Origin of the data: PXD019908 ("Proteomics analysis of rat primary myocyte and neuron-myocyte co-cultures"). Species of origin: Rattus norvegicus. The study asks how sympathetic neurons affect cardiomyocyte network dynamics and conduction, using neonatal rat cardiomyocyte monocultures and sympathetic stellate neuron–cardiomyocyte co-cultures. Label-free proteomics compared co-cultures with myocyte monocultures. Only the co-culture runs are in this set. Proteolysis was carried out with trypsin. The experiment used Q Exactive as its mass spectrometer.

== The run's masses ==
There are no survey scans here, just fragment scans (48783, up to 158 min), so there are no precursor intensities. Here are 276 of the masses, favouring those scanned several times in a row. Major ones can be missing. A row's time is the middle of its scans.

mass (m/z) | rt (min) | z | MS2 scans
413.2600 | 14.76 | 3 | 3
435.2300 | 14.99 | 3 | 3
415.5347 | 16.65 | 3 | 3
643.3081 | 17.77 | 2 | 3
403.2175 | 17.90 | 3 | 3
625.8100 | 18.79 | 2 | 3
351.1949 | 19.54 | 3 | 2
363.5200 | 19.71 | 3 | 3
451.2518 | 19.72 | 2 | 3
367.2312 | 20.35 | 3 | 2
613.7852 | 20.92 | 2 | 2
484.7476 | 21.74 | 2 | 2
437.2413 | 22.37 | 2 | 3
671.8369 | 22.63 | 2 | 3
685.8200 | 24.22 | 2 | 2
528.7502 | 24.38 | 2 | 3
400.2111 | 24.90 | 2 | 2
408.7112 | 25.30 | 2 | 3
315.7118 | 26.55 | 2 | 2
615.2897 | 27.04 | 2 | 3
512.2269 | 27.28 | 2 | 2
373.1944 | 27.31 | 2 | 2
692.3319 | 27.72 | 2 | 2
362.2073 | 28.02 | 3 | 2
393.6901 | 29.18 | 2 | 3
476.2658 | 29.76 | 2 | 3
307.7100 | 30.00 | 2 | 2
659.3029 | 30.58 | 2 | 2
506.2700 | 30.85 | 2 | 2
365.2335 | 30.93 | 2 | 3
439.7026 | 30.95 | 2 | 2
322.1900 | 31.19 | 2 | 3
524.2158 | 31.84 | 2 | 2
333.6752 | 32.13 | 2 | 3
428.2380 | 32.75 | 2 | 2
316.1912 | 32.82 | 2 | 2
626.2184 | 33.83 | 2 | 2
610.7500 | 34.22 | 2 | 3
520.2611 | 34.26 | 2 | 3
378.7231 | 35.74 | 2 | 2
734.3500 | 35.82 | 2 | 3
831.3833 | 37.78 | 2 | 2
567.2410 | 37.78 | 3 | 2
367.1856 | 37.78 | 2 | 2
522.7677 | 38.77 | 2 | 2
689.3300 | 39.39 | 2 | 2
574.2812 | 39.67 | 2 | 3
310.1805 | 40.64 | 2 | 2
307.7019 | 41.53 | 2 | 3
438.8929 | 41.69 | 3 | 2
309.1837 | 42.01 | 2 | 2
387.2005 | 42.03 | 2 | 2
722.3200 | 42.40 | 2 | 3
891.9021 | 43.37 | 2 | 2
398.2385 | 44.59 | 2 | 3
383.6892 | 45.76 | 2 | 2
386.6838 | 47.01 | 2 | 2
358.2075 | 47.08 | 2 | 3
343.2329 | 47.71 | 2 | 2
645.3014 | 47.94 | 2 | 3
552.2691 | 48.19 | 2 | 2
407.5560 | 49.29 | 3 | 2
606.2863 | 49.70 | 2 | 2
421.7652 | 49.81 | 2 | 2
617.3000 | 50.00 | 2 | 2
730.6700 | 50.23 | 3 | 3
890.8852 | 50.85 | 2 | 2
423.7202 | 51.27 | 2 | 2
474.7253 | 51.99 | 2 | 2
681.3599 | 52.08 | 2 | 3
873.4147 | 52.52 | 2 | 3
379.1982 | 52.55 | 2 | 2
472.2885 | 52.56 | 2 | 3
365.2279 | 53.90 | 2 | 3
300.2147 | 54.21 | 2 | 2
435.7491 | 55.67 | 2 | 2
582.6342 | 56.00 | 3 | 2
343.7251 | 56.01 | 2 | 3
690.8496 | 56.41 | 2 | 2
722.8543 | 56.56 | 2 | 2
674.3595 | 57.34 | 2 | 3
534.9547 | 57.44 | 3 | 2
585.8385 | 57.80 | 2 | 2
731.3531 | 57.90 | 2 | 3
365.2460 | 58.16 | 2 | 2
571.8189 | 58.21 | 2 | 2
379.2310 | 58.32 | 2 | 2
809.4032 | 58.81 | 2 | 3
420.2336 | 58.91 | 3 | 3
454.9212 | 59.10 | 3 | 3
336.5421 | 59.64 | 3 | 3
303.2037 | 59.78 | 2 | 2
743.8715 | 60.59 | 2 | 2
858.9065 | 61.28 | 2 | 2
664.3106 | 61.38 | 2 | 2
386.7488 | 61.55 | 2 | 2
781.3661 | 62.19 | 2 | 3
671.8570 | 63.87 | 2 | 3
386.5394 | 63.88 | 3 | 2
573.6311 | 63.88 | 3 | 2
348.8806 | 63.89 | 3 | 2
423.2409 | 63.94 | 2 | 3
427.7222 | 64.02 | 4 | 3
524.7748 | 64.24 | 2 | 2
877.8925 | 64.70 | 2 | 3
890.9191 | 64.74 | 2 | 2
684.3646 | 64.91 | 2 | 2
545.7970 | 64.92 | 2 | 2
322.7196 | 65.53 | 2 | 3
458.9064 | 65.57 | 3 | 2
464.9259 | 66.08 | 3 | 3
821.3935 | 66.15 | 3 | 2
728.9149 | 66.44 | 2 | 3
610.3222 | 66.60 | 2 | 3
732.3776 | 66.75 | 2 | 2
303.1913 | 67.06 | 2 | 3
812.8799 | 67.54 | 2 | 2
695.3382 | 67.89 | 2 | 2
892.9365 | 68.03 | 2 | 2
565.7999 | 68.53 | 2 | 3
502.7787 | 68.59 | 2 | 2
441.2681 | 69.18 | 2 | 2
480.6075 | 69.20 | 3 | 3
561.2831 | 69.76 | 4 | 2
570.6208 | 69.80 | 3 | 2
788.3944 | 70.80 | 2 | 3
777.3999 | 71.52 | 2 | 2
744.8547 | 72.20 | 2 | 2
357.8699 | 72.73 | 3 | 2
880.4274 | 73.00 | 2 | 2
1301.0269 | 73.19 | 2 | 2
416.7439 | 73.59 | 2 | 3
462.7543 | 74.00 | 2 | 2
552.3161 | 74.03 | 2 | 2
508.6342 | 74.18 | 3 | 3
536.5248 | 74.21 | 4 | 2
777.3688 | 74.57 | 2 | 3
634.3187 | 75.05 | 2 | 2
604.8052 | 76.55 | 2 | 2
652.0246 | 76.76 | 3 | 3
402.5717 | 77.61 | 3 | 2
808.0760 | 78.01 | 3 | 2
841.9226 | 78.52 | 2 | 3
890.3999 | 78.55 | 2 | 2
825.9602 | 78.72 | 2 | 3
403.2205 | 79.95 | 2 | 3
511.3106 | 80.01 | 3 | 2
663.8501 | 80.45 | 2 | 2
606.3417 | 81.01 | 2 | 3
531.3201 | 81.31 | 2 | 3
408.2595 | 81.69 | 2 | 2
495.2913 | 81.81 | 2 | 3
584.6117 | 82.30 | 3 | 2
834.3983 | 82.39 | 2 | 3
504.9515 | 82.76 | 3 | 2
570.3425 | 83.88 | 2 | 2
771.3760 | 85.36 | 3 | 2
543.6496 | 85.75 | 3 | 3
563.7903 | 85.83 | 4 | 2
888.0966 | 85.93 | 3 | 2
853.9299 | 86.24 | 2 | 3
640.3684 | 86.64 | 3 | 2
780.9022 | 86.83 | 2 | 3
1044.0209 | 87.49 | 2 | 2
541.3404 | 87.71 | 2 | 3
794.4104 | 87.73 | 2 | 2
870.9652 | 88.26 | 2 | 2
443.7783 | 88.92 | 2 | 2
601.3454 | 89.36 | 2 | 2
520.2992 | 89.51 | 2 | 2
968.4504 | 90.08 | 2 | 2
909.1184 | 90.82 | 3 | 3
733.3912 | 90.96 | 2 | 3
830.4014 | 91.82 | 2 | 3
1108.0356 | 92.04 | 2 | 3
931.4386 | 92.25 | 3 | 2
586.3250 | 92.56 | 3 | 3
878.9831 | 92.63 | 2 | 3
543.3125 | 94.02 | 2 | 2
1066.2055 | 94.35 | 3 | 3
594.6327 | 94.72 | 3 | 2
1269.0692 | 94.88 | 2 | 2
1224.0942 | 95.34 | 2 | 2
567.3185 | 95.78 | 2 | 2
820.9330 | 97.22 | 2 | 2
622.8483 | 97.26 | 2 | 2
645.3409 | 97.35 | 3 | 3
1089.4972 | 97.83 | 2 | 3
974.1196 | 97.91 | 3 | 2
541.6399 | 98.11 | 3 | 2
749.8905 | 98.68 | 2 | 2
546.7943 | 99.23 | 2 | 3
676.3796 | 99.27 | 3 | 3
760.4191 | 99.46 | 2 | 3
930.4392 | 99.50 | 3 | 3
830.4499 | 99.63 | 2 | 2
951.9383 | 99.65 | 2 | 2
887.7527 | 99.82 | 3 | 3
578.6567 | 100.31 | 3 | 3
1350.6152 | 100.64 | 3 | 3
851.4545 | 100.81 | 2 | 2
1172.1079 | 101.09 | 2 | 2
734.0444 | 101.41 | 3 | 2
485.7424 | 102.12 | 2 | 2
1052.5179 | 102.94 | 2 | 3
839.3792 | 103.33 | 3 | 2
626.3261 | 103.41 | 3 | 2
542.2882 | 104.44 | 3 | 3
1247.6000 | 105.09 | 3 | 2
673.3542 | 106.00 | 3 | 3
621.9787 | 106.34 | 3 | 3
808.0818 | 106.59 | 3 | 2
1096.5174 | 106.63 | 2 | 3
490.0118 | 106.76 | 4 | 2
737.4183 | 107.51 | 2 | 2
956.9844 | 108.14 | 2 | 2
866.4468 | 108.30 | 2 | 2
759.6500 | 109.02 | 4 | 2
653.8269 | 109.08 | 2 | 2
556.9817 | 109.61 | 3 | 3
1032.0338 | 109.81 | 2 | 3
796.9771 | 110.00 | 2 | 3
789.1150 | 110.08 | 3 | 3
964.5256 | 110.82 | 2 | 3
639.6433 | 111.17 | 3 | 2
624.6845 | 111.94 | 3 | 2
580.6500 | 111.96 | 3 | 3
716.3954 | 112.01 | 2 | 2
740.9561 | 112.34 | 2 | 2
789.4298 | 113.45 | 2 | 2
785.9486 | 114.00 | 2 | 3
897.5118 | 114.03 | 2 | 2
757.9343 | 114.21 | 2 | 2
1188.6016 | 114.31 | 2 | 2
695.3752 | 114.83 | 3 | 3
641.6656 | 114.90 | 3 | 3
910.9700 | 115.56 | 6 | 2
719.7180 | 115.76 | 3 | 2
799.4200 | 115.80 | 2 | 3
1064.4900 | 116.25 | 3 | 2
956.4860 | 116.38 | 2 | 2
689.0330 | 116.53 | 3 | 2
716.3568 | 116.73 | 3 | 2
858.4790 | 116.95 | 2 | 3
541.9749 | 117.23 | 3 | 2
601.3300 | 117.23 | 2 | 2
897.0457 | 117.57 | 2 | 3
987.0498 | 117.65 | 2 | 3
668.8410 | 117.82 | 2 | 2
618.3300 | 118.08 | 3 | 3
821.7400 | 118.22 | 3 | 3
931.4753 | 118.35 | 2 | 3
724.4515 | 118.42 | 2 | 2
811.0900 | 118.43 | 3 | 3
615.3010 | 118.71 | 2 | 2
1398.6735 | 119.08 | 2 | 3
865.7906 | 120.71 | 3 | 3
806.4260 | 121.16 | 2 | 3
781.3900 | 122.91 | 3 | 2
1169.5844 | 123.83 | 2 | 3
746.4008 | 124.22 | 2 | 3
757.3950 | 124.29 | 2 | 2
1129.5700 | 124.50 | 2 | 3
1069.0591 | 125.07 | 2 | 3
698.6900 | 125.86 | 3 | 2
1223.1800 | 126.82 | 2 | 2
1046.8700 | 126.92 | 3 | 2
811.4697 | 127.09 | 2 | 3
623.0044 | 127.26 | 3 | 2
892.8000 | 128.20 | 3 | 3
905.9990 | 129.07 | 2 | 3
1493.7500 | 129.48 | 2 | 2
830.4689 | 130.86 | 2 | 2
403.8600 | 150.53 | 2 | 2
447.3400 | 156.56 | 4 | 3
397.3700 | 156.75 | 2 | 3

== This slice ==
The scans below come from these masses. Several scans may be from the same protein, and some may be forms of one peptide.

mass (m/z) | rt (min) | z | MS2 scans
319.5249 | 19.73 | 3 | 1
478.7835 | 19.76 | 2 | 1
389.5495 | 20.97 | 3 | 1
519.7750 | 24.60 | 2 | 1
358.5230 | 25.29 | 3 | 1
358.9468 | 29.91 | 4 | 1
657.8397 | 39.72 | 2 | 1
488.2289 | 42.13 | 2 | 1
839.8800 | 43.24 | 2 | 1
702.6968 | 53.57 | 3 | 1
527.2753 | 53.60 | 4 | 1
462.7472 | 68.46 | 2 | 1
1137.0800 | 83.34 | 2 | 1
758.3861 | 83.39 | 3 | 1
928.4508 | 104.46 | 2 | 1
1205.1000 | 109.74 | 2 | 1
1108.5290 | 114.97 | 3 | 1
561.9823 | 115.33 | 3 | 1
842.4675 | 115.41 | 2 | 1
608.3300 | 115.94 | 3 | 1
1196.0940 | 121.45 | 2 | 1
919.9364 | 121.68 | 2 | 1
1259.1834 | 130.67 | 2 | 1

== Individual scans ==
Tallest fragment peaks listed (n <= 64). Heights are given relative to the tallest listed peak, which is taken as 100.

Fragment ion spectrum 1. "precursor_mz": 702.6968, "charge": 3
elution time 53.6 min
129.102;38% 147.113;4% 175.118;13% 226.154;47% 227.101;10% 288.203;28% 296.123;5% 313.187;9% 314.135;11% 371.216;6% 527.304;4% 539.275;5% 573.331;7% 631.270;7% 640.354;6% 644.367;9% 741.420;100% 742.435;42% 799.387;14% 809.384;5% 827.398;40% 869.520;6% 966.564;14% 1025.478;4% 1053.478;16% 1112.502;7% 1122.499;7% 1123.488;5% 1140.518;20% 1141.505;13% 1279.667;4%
Explained peaks: 175.118 y1, 226.154 PK internal, 227.101 EP internal, 288.203 y2, 296.123 PES-H2O internal, 313.187 SPK internal, 314.135 PES internal, 371.216 y7^2+, 527.304 y10^2+, 573.331 y5, 631.270 b5, 640.354 y12^2+, 644.367 y6, 741.420 y7, 809.384 b7-H2O, 827.398 b7, 869.520 y8, 966.564 y9, 1053.478 b9, 1122.499 b10-H2O, 1123.488 b10-NH3, 1140.518 b10
Possible peptides: {"EESREPVPESPKPAGVEIR": 0.99}

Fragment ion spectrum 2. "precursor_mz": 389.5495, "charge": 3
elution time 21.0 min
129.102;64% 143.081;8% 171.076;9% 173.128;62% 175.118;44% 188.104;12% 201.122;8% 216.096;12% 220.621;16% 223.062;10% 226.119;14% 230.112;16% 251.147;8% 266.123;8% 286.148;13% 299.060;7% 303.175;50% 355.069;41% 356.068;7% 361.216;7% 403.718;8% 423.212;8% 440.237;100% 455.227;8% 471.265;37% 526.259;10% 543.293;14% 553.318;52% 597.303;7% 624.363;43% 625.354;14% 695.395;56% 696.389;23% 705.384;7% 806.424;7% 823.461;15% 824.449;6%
Explained peaks: 143.081 AA internal, 175.118 y1, 188.104 NT-CO internal, 216.096 NT internal, 220.621 y3^2+, 226.119 b2-NH3, 230.112 TQ internal, 266.123 HQ internal, 286.148 y2-NH3, 303.175 y2, 403.718 y7-NH3^2+, 423.212 y3-NH3, 440.237 y3, 455.227 b4-NH3, 526.259 b5-NH3, 543.293 b5, 553.318 y4, 597.303 b6-NH3, 624.363 y5, 695.395 y6, 806.424 y7-NH3, 823.461 y7
Possible peptides: {"KNTQAALHQR": 0.99}

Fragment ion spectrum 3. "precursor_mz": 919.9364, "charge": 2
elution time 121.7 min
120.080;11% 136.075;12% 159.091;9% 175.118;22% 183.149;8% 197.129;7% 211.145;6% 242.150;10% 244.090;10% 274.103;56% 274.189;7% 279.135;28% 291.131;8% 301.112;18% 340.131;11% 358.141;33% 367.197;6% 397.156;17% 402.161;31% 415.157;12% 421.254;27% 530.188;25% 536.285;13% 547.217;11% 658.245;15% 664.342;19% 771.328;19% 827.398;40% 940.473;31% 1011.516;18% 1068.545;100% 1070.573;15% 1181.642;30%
Explained peaks: 120.080 imm F, 136.075 imm Y, 175.118 y1, 242.150 QL internal, 244.090 DQ internal, 274.103 TGD internal, 274.189 y2, 301.112 GDQ internal, 340.131 b3-H2O, 358.141 b3, 397.156 b4-H2O, 402.161 TGDQ internal, 415.157 b4, 421.254 y3, 530.188 b5, 536.285 y4, 658.245 b6, 664.342 y5, 771.328 b7, 827.398 y6, 940.473 y7, 1011.516 y8, 1068.545 y9, 1181.642 y10
Possible peptides: {"C[+39.9949]ITGDQLGALYQDFVR": 0.70}

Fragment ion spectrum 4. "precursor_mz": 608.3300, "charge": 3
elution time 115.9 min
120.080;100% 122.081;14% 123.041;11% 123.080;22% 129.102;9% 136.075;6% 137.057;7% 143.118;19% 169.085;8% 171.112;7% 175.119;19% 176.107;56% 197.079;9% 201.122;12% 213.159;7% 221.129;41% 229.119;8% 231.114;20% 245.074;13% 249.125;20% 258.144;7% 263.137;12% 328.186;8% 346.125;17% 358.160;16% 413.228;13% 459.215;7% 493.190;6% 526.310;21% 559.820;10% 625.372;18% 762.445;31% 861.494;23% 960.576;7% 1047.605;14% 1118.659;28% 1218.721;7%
Explained peaks: 120.080 imm F, 143.118 VA-CO internal, 171.112 VA internal, 175.119 y1, 201.122 DL-CO internal, 213.159 LV internal, 221.129 a2, 229.119 DL internal, 231.114 b2-H2O, 249.125 b2, 258.144 VAS internal, 328.186 DLV internal, 346.125 TED internal, 358.160 EDL internal, 413.228 y3, 493.190 b4, 526.310 y4, 559.820 y10^2+, 625.372 y5, 762.445 y6, 861.494 y7, 960.576 y8, 1047.605 y9, 1118.659 y10
Possible peptides: {"FTEDLVASVVHVLTHR": 0.99}

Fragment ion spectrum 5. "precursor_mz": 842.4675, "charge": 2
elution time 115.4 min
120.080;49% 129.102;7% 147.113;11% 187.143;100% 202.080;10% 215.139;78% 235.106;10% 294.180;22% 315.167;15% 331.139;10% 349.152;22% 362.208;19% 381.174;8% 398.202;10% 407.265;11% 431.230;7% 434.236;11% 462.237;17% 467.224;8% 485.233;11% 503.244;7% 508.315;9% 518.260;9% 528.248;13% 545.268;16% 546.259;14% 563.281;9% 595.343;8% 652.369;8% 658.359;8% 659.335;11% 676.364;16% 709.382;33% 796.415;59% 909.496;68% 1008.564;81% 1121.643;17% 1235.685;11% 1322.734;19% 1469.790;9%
Explained peaks: 120.080 imm F, 129.102 y1-H2O, 147.113 y1, 187.143 a2, 202.080 SN internal, 215.139 b2, 235.106 FS internal, 294.180 y2, 315.167 SNI internal, 331.139 FSN-H2O internal, 349.152 FSN internal, 362.208 b3, 407.265 y3, 431.230 b4-H2O, 508.315 y4, 545.268 b5-H2O, 546.259 b5-NH3, 563.281 b5, 595.343 y5, 652.369 y6, 658.359 b6-H2O, 659.335 b6-NH3, 676.364 b6, 709.382 y7, 796.415 y8, 909.496 y9, 1008.564 y10, 1121.643 y11, 1235.685 y12, 1322.734 y13, 1469.790 y14
Possible peptides: {"TLFSNIVLSGGSTLFK": 0.99}

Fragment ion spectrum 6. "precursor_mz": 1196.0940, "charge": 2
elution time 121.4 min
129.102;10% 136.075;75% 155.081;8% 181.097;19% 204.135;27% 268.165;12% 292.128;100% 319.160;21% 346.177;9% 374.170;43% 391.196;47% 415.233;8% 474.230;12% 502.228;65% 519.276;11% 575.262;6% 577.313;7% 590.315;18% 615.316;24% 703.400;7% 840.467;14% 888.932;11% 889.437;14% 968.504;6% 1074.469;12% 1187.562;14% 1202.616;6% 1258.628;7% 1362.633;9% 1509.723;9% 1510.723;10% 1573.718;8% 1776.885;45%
Explained peaks: 129.102 y1-H2O, 136.075 imm Y, 155.081 PG internal, 204.135 y2, 268.165 LPG internal, 292.128 YQ internal, 319.160 y3, 346.177 a3, 374.170 b3, 391.196 VYQ internal, 415.233 PGLF internal, 502.228 b4, 519.276 y5, 575.262 PGLFC[+57.0215] internal, 590.315 y6, 615.316 b5, 703.400 y7, 840.467 y8, 888.932 y16^2+, 889.437 y16^2+ iso1, 968.504 y9, 1187.562 prec-NH3^2+, 1202.616 y11, 1362.633 y12, 1509.723 y13, 1510.723 y13 iso1, 1776.885 y16
Possible peptides: {"[-17.0265]-QVYQLPGLFC[+57.0215]YAQHIASIDGK": 0.99}

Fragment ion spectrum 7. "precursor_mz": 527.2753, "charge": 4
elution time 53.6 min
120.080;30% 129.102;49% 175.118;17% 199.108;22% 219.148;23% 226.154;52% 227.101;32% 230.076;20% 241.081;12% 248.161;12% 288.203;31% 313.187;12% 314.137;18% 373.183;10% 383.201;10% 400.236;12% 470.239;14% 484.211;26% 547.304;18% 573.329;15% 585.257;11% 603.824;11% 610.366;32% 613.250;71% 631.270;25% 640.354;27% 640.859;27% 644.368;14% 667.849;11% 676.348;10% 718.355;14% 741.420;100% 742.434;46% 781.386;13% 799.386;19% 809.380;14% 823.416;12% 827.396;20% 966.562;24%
Same neutral mass as scan 1, in a different charge state and at about the same time. Recurring here: scan 1's b7, y1, y2, y5, y6, y7, y9 and y12^2+.
Explained peaks: 175.118 y1, 199.108 EP-CO internal, 226.154 PK internal, 227.101 EP internal, 241.081 b2-H2O, 288.203 y2, 313.187 SPK internal, 373.183 ESR internal, 383.201 REP internal, 484.211 b4-H2O, 573.329 y5, 613.250 b5-H2O, 631.270 b5, 640.354 y12^2+, 640.859 y12^2+ iso1, 644.368 y6, 741.420 y7, 799.386 a7, 809.380 b7-H2O, 827.396 b7, 966.562 y9
Possible peptides: {"EESREPVPESPKPAGVEIR": 0.90}

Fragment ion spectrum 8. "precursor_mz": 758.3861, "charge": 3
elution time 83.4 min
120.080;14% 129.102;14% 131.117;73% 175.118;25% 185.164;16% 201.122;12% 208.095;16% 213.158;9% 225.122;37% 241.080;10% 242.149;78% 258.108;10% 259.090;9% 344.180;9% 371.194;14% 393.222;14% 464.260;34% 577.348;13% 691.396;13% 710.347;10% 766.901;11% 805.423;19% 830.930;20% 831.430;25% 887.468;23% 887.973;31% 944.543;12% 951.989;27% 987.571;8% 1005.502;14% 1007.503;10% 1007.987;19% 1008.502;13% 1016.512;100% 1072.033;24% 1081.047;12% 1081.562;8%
Explained peaks: 120.080 imm F, 175.118 y1, 225.122 b2-NH3, 242.149 b2, 258.108 QE internal, 371.194 b3, 393.222 y3, 464.260 y4, 577.348 y5, 691.396 y6, 710.347 y12^2+, 766.901 y13^2+, 805.423 y7, 830.930 y14^2+, 831.430 y14^2+ iso1, 887.468 y15^2+, 887.973 y15^2+ iso1, 951.989 y16^2+, 1005.502 y9, 1007.503 y17-H2O^2+, 1007.987 y17-NH3^2+, 1016.512 y17^2+, 1072.033 y18-NH3^2+
Possible peptides: {"LQEEIQLREEAENNLAAFR": 0.99}

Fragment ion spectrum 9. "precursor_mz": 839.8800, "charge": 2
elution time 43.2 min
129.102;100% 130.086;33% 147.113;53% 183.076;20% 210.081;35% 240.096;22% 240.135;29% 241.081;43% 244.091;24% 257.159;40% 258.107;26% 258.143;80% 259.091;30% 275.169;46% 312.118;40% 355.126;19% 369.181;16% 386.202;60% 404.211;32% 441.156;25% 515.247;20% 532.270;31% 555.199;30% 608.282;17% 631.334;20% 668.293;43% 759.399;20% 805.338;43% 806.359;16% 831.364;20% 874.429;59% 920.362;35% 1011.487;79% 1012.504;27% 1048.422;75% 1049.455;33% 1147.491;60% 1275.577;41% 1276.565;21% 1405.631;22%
Explained peaks: 129.102 y1-H2O, 130.086 y1-NH3, 147.113 y1, 183.076 b2, 240.096 QE-H2O internal, 241.081 EE-H2O internal, 244.091 EN internal, 257.159 y2-H2O, 258.107 QE internal, 258.143 y2-NH3, 259.091 EE internal, 275.169 y2, 312.118 b3, 386.202 y3-H2O, 404.211 y3, 441.156 b4, 515.247 y4-NH3, 532.270 y4, 555.199 b5, 631.334 y5, 668.293 b6, 759.399 y6, 805.338 b7, 831.364 prec-NH3^2+, 874.429 y7, 920.362 b8, 1011.487 y8, 1048.422 b9, 1147.491 b10, 1275.577 b11
Possible peptides: {"[-17.0265]-QAEENLHDQVQEQK": 0.90}

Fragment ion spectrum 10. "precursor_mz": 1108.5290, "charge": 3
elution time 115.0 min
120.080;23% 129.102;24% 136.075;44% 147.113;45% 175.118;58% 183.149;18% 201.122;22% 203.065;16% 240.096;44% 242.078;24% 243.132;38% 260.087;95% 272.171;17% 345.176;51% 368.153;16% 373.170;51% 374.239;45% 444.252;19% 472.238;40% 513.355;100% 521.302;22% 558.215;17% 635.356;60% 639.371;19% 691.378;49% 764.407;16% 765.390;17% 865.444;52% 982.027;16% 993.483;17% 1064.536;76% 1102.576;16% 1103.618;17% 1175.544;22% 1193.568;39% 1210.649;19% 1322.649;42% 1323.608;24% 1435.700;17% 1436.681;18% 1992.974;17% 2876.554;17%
Explained peaks: 120.080 imm F, 129.102 y1-H2O, 147.113 y1, 201.122 VT internal, 203.065 b2, 242.078 b3-H2O, 243.132 EL internal, 260.087 b3, 345.176 a4, 373.170 b4, 374.239 y3, 472.238 b5, 521.302 y4, 635.356 y5, 764.407 y6, 865.444 y7, 993.483 y8, 1064.536 y9, 1175.544 b12, 1193.568 y10, 1435.700 y12
Possible peptides: {"SDGLVTDSSAELQSLEQQLEEAQTENFNIK": 0.99}

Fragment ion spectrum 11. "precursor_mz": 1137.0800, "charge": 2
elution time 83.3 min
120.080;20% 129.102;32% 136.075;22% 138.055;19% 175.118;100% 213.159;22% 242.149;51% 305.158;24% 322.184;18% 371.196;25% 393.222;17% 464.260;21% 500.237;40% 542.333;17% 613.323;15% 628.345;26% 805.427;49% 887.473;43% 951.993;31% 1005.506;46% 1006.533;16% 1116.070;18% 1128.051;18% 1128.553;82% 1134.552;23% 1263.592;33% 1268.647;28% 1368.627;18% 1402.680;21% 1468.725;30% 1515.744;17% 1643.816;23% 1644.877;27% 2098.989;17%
The same neutral mass as scan 8, in a different charge state and at about the same time. Recurring here: scan 8's b3, y1, y3, y4, y7, y9, y15^2+ and y16^2+.
Explained peaks: 120.080 imm F, 175.118 y1, 242.149 b2, 305.158 y2-NH3, 322.184 y2, 371.196 b3, 393.222 y3, 464.260 y4, 500.237 b4, 613.323 b5, 805.427 y7, 887.473 y15^2+, 951.993 y16^2+, 1005.506 y9, 1128.553 prec-NH3^2+, 1134.552 y10, 1263.592 y11, 1268.647 b10, 1402.680 y12-NH3, 1468.725 b12, 1515.744 y13-NH3, 1643.816 y14-NH3
Possible peptides: {"LQEEIQLREEAENNLAAFR": 0.99}

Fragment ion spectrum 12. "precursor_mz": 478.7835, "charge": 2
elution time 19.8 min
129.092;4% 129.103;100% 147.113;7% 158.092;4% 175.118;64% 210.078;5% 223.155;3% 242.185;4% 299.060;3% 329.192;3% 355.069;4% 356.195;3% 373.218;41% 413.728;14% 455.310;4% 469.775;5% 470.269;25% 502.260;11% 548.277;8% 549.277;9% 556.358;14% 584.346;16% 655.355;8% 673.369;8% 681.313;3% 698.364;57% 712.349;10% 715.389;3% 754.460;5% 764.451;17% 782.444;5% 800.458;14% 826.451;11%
Explained peaks: 158.092 y1-NH3, 175.118 y1, 242.185 b2, 356.195 y3-NH3, 373.218 y3, 413.728 y7-NH3^2+, 455.310 b4, 469.775 prec-H2O^2+, 470.269 prec-NH3^2+, 502.260 y4, 556.358 a5, 584.346 b5, 698.364 y6-NH3, 715.389 y6, 764.451 b7-H2O, 782.444 b7, 826.451 y7-NH3
Possible peptides: {"LKGREPTR": 0.98}

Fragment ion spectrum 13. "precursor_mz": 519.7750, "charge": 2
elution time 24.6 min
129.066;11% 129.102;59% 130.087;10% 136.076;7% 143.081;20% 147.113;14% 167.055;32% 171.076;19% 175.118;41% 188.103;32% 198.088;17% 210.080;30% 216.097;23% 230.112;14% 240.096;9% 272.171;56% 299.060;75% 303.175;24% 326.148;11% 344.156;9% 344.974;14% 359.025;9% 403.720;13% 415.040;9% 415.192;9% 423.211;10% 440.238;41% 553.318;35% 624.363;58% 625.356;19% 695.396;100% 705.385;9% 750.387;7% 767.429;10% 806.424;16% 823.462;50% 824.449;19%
Relative to scan 2, this peptide measures about 128.09 Da lighter. Recurring here: scan 2's y1, y2, y3, y4, y5, y6 and y7. Moved by the same mass: scan 2's b5 to 415.192 (b4 here).
Explained peaks: 143.081 AA internal, 175.118 y1, 188.103 a2, 198.088 b2-H2O, 216.097 b2, 230.112 TQ internal, 303.175 y2, 326.148 b3-H2O, 344.156 b3, 403.720 y7-NH3^2+, 415.192 b4, 423.211 y3-NH3, 440.238 y3, 553.318 y4, 624.363 y5, 695.396 y6, 806.424 y7-NH3, 823.462 y7
Possible peptides: {"NTQAALHQR": 0.99}

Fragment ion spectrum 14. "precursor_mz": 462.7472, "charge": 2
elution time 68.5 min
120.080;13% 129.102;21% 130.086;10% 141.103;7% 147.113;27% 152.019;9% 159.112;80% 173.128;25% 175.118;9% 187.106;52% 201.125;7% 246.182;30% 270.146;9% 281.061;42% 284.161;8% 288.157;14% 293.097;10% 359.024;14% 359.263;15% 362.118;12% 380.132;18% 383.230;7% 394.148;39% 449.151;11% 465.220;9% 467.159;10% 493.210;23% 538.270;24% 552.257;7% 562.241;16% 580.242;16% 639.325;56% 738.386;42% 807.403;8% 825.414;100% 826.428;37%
Explained peaks: 129.102 y1-H2O, 130.086 y1-NH3, 147.113 y1, 159.112 a2, 187.106 b2, 284.161 b3, 738.386 y6, 807.403 y7-H2O, 825.414 y7
Possible peptides: {"VSPAM[+15.9949]LYK": 0.50}

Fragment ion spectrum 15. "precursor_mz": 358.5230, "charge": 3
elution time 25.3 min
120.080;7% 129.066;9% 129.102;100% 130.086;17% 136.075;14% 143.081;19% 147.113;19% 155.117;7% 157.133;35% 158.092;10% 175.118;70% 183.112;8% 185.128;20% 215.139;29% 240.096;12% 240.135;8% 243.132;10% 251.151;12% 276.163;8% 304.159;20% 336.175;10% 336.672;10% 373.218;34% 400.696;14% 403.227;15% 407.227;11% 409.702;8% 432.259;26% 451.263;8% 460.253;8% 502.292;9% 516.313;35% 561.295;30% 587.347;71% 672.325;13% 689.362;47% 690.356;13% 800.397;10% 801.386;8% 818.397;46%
Explained peaks: 143.081 b2, 158.092 y1-NH3, 175.118 y1, 304.159 y2, 336.175 y5-H2O^2+, 336.672 y5-NH3^2+, 400.696 y6-H2O^2+, 409.702 y6^2+, 432.259 y3, 561.295 y4, 672.325 y5-NH3, 689.362 y5, 800.397 y6-H2O, 818.397 y6
Possible peptides: {"AALEQEKER": 0.99}

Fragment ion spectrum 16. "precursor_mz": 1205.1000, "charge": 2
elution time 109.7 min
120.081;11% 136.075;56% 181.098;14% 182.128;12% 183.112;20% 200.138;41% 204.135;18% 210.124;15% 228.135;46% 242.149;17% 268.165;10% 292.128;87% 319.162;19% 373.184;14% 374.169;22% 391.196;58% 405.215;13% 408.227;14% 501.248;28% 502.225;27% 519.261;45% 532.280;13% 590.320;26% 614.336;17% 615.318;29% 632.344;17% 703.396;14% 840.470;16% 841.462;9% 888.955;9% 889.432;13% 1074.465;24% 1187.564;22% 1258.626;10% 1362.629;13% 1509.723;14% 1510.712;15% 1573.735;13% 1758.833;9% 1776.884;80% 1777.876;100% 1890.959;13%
Explained peaks: 120.081 imm F, 136.075 imm Y, 200.138 a2, 204.135 y2, 210.124 b2-H2O, 228.135 b2, 242.149 QL internal, 268.165 LPG internal, 319.162 y3, 373.184 b3-H2O, 374.169 b3-NH3, 391.196 b3, 405.215 YQL internal, 501.248 b4-H2O, 502.225 b4-NH3, 519.261 b4, 590.320 y6, 614.336 b5-H2O, 615.318 b5-NH3, 632.344 b5, 703.396 y7, 840.470 y8, 888.955 y16^2+, 1362.629 y12, 1509.723 y13, 1776.884 y16, 1777.876 y16 iso1
Possible peptides: {"QVYQLPGLFC[+57.0215]YAQHIASIDGK at M+1": 0.45, "QVYQLPGLFC[+57.0215]YAQ[+0.9840]HIASIDGK": 0.40}
Either deamidation, or the instrument picked a heavier isotope.

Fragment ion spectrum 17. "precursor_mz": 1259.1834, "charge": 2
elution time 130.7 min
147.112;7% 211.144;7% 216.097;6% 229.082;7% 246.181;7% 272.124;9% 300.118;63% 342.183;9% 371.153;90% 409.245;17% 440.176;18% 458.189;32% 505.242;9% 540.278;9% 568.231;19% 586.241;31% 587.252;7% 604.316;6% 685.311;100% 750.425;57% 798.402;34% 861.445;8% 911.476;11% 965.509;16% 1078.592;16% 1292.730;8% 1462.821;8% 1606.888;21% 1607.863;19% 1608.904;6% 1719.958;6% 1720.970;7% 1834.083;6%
Explained peaks: 147.112 y1, 211.144 PL internal, 216.097 SQ internal, 229.082 b2, 246.181 y2, 272.124 a3, 300.118 b3, 342.183 PLM internal, 371.153 b4, 409.245 y3, 440.176 b5-H2O, 458.189 b5, 540.278 y4, 568.231 b6-H2O, 586.241 b6, 604.316 PLMYV internal, 685.311 b7, 750.425 y6, 798.402 b8, 861.445 y7-NH3, 911.476 b9, 965.509 y8, 1078.592 y9, 1292.730 y11, 1462.821 y13, 1606.888 y15, 1719.958 y16, 1720.970 y16 iso1
Possible peptides: {"[+42.0106]-ADAASQVLLGSGLTILSQPLMYVK": 0.99}

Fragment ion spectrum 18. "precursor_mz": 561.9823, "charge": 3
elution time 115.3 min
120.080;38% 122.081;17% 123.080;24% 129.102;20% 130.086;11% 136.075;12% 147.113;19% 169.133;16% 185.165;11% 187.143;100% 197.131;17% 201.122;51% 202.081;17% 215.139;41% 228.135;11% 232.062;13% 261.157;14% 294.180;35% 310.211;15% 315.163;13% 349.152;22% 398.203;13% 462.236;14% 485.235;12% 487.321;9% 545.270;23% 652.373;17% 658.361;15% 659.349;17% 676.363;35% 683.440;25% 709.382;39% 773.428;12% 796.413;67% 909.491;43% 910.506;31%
The same neutral mass as scan 5, at another charge and at about the same time. Recurring here: scan 5's b2, b6, y1, y2, y6, y7, y8 and y9.
Explained peaks: 120.080 imm F, 129.102 y1-H2O, 130.086 y1-NH3, 147.113 y1, 187.143 a2, 197.131 b2-H2O, 201.122 LS internal, 202.081 SN internal, 215.139 b2, 228.135 NI internal, 261.157 LF internal, 294.180 y2, 315.163 SNI internal, 349.152 FSN internal, 462.236 LFSN internal, 545.270 b5-H2O, 652.373 y6, 658.361 b6-H2O, 659.349 b6-NH3, 676.363 b6, 709.382 y7, 796.413 y8, 909.491 y9
Possible peptides: {"TLFSNIVLSGGSTLFK": 0.99}

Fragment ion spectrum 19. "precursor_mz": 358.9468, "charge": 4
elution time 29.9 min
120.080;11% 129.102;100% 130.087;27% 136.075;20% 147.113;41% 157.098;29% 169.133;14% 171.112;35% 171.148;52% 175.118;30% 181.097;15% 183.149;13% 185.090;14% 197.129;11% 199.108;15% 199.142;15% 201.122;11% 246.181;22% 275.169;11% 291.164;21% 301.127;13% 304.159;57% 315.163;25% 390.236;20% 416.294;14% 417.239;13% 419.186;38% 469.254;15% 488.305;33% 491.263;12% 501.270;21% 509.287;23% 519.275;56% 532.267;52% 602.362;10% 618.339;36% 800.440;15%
Explained peaks: 129.102 y1-H2O, 130.087 y1-NH3, 136.075 imm Y, 147.113 y1, 171.112 a2, 181.097 b2-H2O, 199.108 b2, 201.122 y2-NH3, 275.169 y3, 469.254 y8^2+, 509.287 y5, 800.440 y7
Possible peptides: {"TPTPVHYKPHGAK": 0.99}

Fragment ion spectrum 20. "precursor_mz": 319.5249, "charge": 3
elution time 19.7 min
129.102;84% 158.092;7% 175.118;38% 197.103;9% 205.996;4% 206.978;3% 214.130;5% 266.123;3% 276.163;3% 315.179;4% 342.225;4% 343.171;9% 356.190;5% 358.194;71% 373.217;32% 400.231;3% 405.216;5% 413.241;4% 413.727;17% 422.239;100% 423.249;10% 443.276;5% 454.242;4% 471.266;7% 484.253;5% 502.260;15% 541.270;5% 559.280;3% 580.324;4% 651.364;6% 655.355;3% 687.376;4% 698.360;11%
The same neutral mass as scan 12, at another charge and at about the same time. The peaks in common include that scan's y1, y3 and y4.
Explained peaks: 158.092 y1-NH3, 175.118 y1, 214.130 GR internal, 276.163 y2, 342.225 KGR internal, 343.171 GRE internal, 356.190 y3-NH3, 358.194 y6^2+, 373.217 y3, 413.727 y7-NH3^2+, 422.239 y7^2+, 471.266 KGRE internal, 484.253 y4-H2O, 502.260 y4, 698.360 y6-NH3
Possible peptides: {"LKGREPTR": 0.99}

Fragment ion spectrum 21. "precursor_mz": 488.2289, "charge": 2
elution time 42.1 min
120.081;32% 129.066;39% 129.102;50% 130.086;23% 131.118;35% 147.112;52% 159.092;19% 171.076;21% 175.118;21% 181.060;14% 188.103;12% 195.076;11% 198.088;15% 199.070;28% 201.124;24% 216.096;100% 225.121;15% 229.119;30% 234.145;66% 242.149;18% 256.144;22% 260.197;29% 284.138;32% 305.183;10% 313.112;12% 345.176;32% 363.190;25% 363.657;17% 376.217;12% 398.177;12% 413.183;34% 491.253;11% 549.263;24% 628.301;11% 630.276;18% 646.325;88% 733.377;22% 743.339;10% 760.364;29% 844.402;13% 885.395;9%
Explained peaks: 129.102 y1-H2O, 130.086 y1-NH3, 147.112 y1, 159.092 imm W, 188.103 a2, 198.088 b2-H2O, 199.070 b2-NH3, 216.096 b2, 234.145 y2, 256.144 PW-CO internal, 284.138 PW internal, 313.112 b3-NH3, 345.176 y3-H2O, 363.190 y3, 413.183 PWE internal, 549.263 y4, 628.301 y5-H2O, 646.325 y5, 743.339 y6-NH3, 760.364 y6
Possible peptides: {"TNNPWESK": 0.99}

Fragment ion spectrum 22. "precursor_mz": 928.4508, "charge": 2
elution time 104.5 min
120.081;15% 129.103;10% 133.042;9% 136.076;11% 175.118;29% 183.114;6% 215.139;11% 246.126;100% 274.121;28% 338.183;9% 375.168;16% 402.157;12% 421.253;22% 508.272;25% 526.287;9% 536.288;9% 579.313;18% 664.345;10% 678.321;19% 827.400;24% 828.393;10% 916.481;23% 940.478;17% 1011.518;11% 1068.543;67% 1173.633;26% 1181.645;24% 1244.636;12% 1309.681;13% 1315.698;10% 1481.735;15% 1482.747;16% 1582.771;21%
Explained peaks: 120.081 imm F, 133.042 a1, 136.076 imm Y, 175.118 y1, 215.139 IT internal, 246.126 a2, 274.121 b2, 375.168 b3, 402.157 TGDQ internal, 421.253 y3, 536.288 y4, 664.345 y5, 827.400 y6, 940.478 y7, 1011.518 y8, 1068.543 y9, 1309.681 y11, 1481.735 y13, 1482.747 y13 iso1, 1582.771 y14
Possible peptides: {"C[+57.0215]ITGDQLGALYQDFVR": 0.99}

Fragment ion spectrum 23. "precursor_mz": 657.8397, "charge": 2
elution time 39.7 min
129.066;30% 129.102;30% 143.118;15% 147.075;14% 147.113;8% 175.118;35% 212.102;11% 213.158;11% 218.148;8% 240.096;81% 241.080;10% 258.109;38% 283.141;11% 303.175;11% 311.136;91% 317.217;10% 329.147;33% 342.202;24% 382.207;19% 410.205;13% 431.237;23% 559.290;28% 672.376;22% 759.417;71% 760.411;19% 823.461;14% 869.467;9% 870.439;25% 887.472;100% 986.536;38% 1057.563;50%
Explained peaks: 175.118 y1, 240.096 b2-H2O, 241.080 b2-NH3, 258.109 b2, 303.175 y2, 311.136 b3-H2O, 329.147 b3, 410.205 b4-H2O, 431.237 y3, 559.290 y4, 672.376 y5, 759.417 y6, 869.467 y7-H2O, 870.439 y7-NH3, 887.472 y7, 986.536 y8, 1057.563 y9
Possible peptides: {"EQAVQSLQQQR": 0.99}

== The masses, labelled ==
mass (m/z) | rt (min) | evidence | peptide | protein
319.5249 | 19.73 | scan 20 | LKGREPTR | Des
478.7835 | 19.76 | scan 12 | LKGREPTR | Des
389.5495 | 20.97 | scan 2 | KNTQAALHQR | Eea1
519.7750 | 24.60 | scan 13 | NTQAALHQR | Eea1
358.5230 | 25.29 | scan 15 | AALEQEKER | Eea1
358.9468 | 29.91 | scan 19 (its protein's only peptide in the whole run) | TPTPVHYKPHGAK | Mrpl28 (rests on one peptide)
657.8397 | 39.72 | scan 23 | EQAVQSLQQQR | Eea1
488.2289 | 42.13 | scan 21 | TNNPWESK | Mt-atp8
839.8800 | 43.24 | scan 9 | [-17.0265]-QAEENLHDQVQEQK | Eea1
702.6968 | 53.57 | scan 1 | EESREPVPESPKPAGVEIR | Dpysl3 (or a close relative)
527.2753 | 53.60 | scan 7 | EESREPVPESPKPAGVEIR | Dpysl3 (or a close relative)
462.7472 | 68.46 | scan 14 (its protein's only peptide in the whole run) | VSPAM[+15.9949]LYK (uncertain) | RCG44510 (A6I4J6), if the peptide is right (rests on one peptide)
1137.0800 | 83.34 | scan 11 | LQEEIQLREEAENNLAAFR | Des
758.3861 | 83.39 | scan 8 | LQEEIQLREEAENNLAAFR | Des
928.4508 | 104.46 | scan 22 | C[+57.0215]ITGDQLGALYQDFVR | Eno2
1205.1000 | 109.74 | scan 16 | QVYQLPGLFC[+57.0215]YAQHIASIDGK at M+1 (uncertain) | Mtch2
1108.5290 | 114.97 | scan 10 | SDGLVTDSSAELQSLEQQLEEAQTENFNIK | Eea1
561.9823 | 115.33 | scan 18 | TLFSNIVLSGGSTLFK | Actr1a
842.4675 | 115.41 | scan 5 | TLFSNIVLSGGSTLFK | Actr1a
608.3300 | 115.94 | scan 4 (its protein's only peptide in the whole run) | FTEDLVASVVHVLTHR | Meak7 (rests on one peptide)
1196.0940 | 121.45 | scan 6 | [-17.0265]-QVYQLPGLFC[+57.0215]YAQHIASIDGK | Mtch2
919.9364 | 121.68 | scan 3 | C[+39.9949]ITGDQLGALYQDFVR (uncertain) | Eno2, if the peptide is right
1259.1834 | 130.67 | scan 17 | [+42.0106]-ADAASQVLLGSGLTILSQPLMYVK | Mtch2

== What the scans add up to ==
- Scans 2, 9, 10, 13, 15 and 23: 6 peptides of Early endosome antigen 1 (Eea1, A0A8I6AIN6). These scans cover residues 273-302, 480-489, 740-753, 894-904 and 1331-1339 of its 1558 residues.
- Scans 6, 16 and 17: 2 peptides of Mitochondrial carrier homolog 2 (Mtch2, A0A0G2K7P7). These scans cover residues 2-25 and 47-67 of its 294 residues.
- Scans 8, 11, 12 and 20: 2 peptides of Desmin (Des, P48675). These scans cover residues 142-149 and 193-211 of its 469 residues.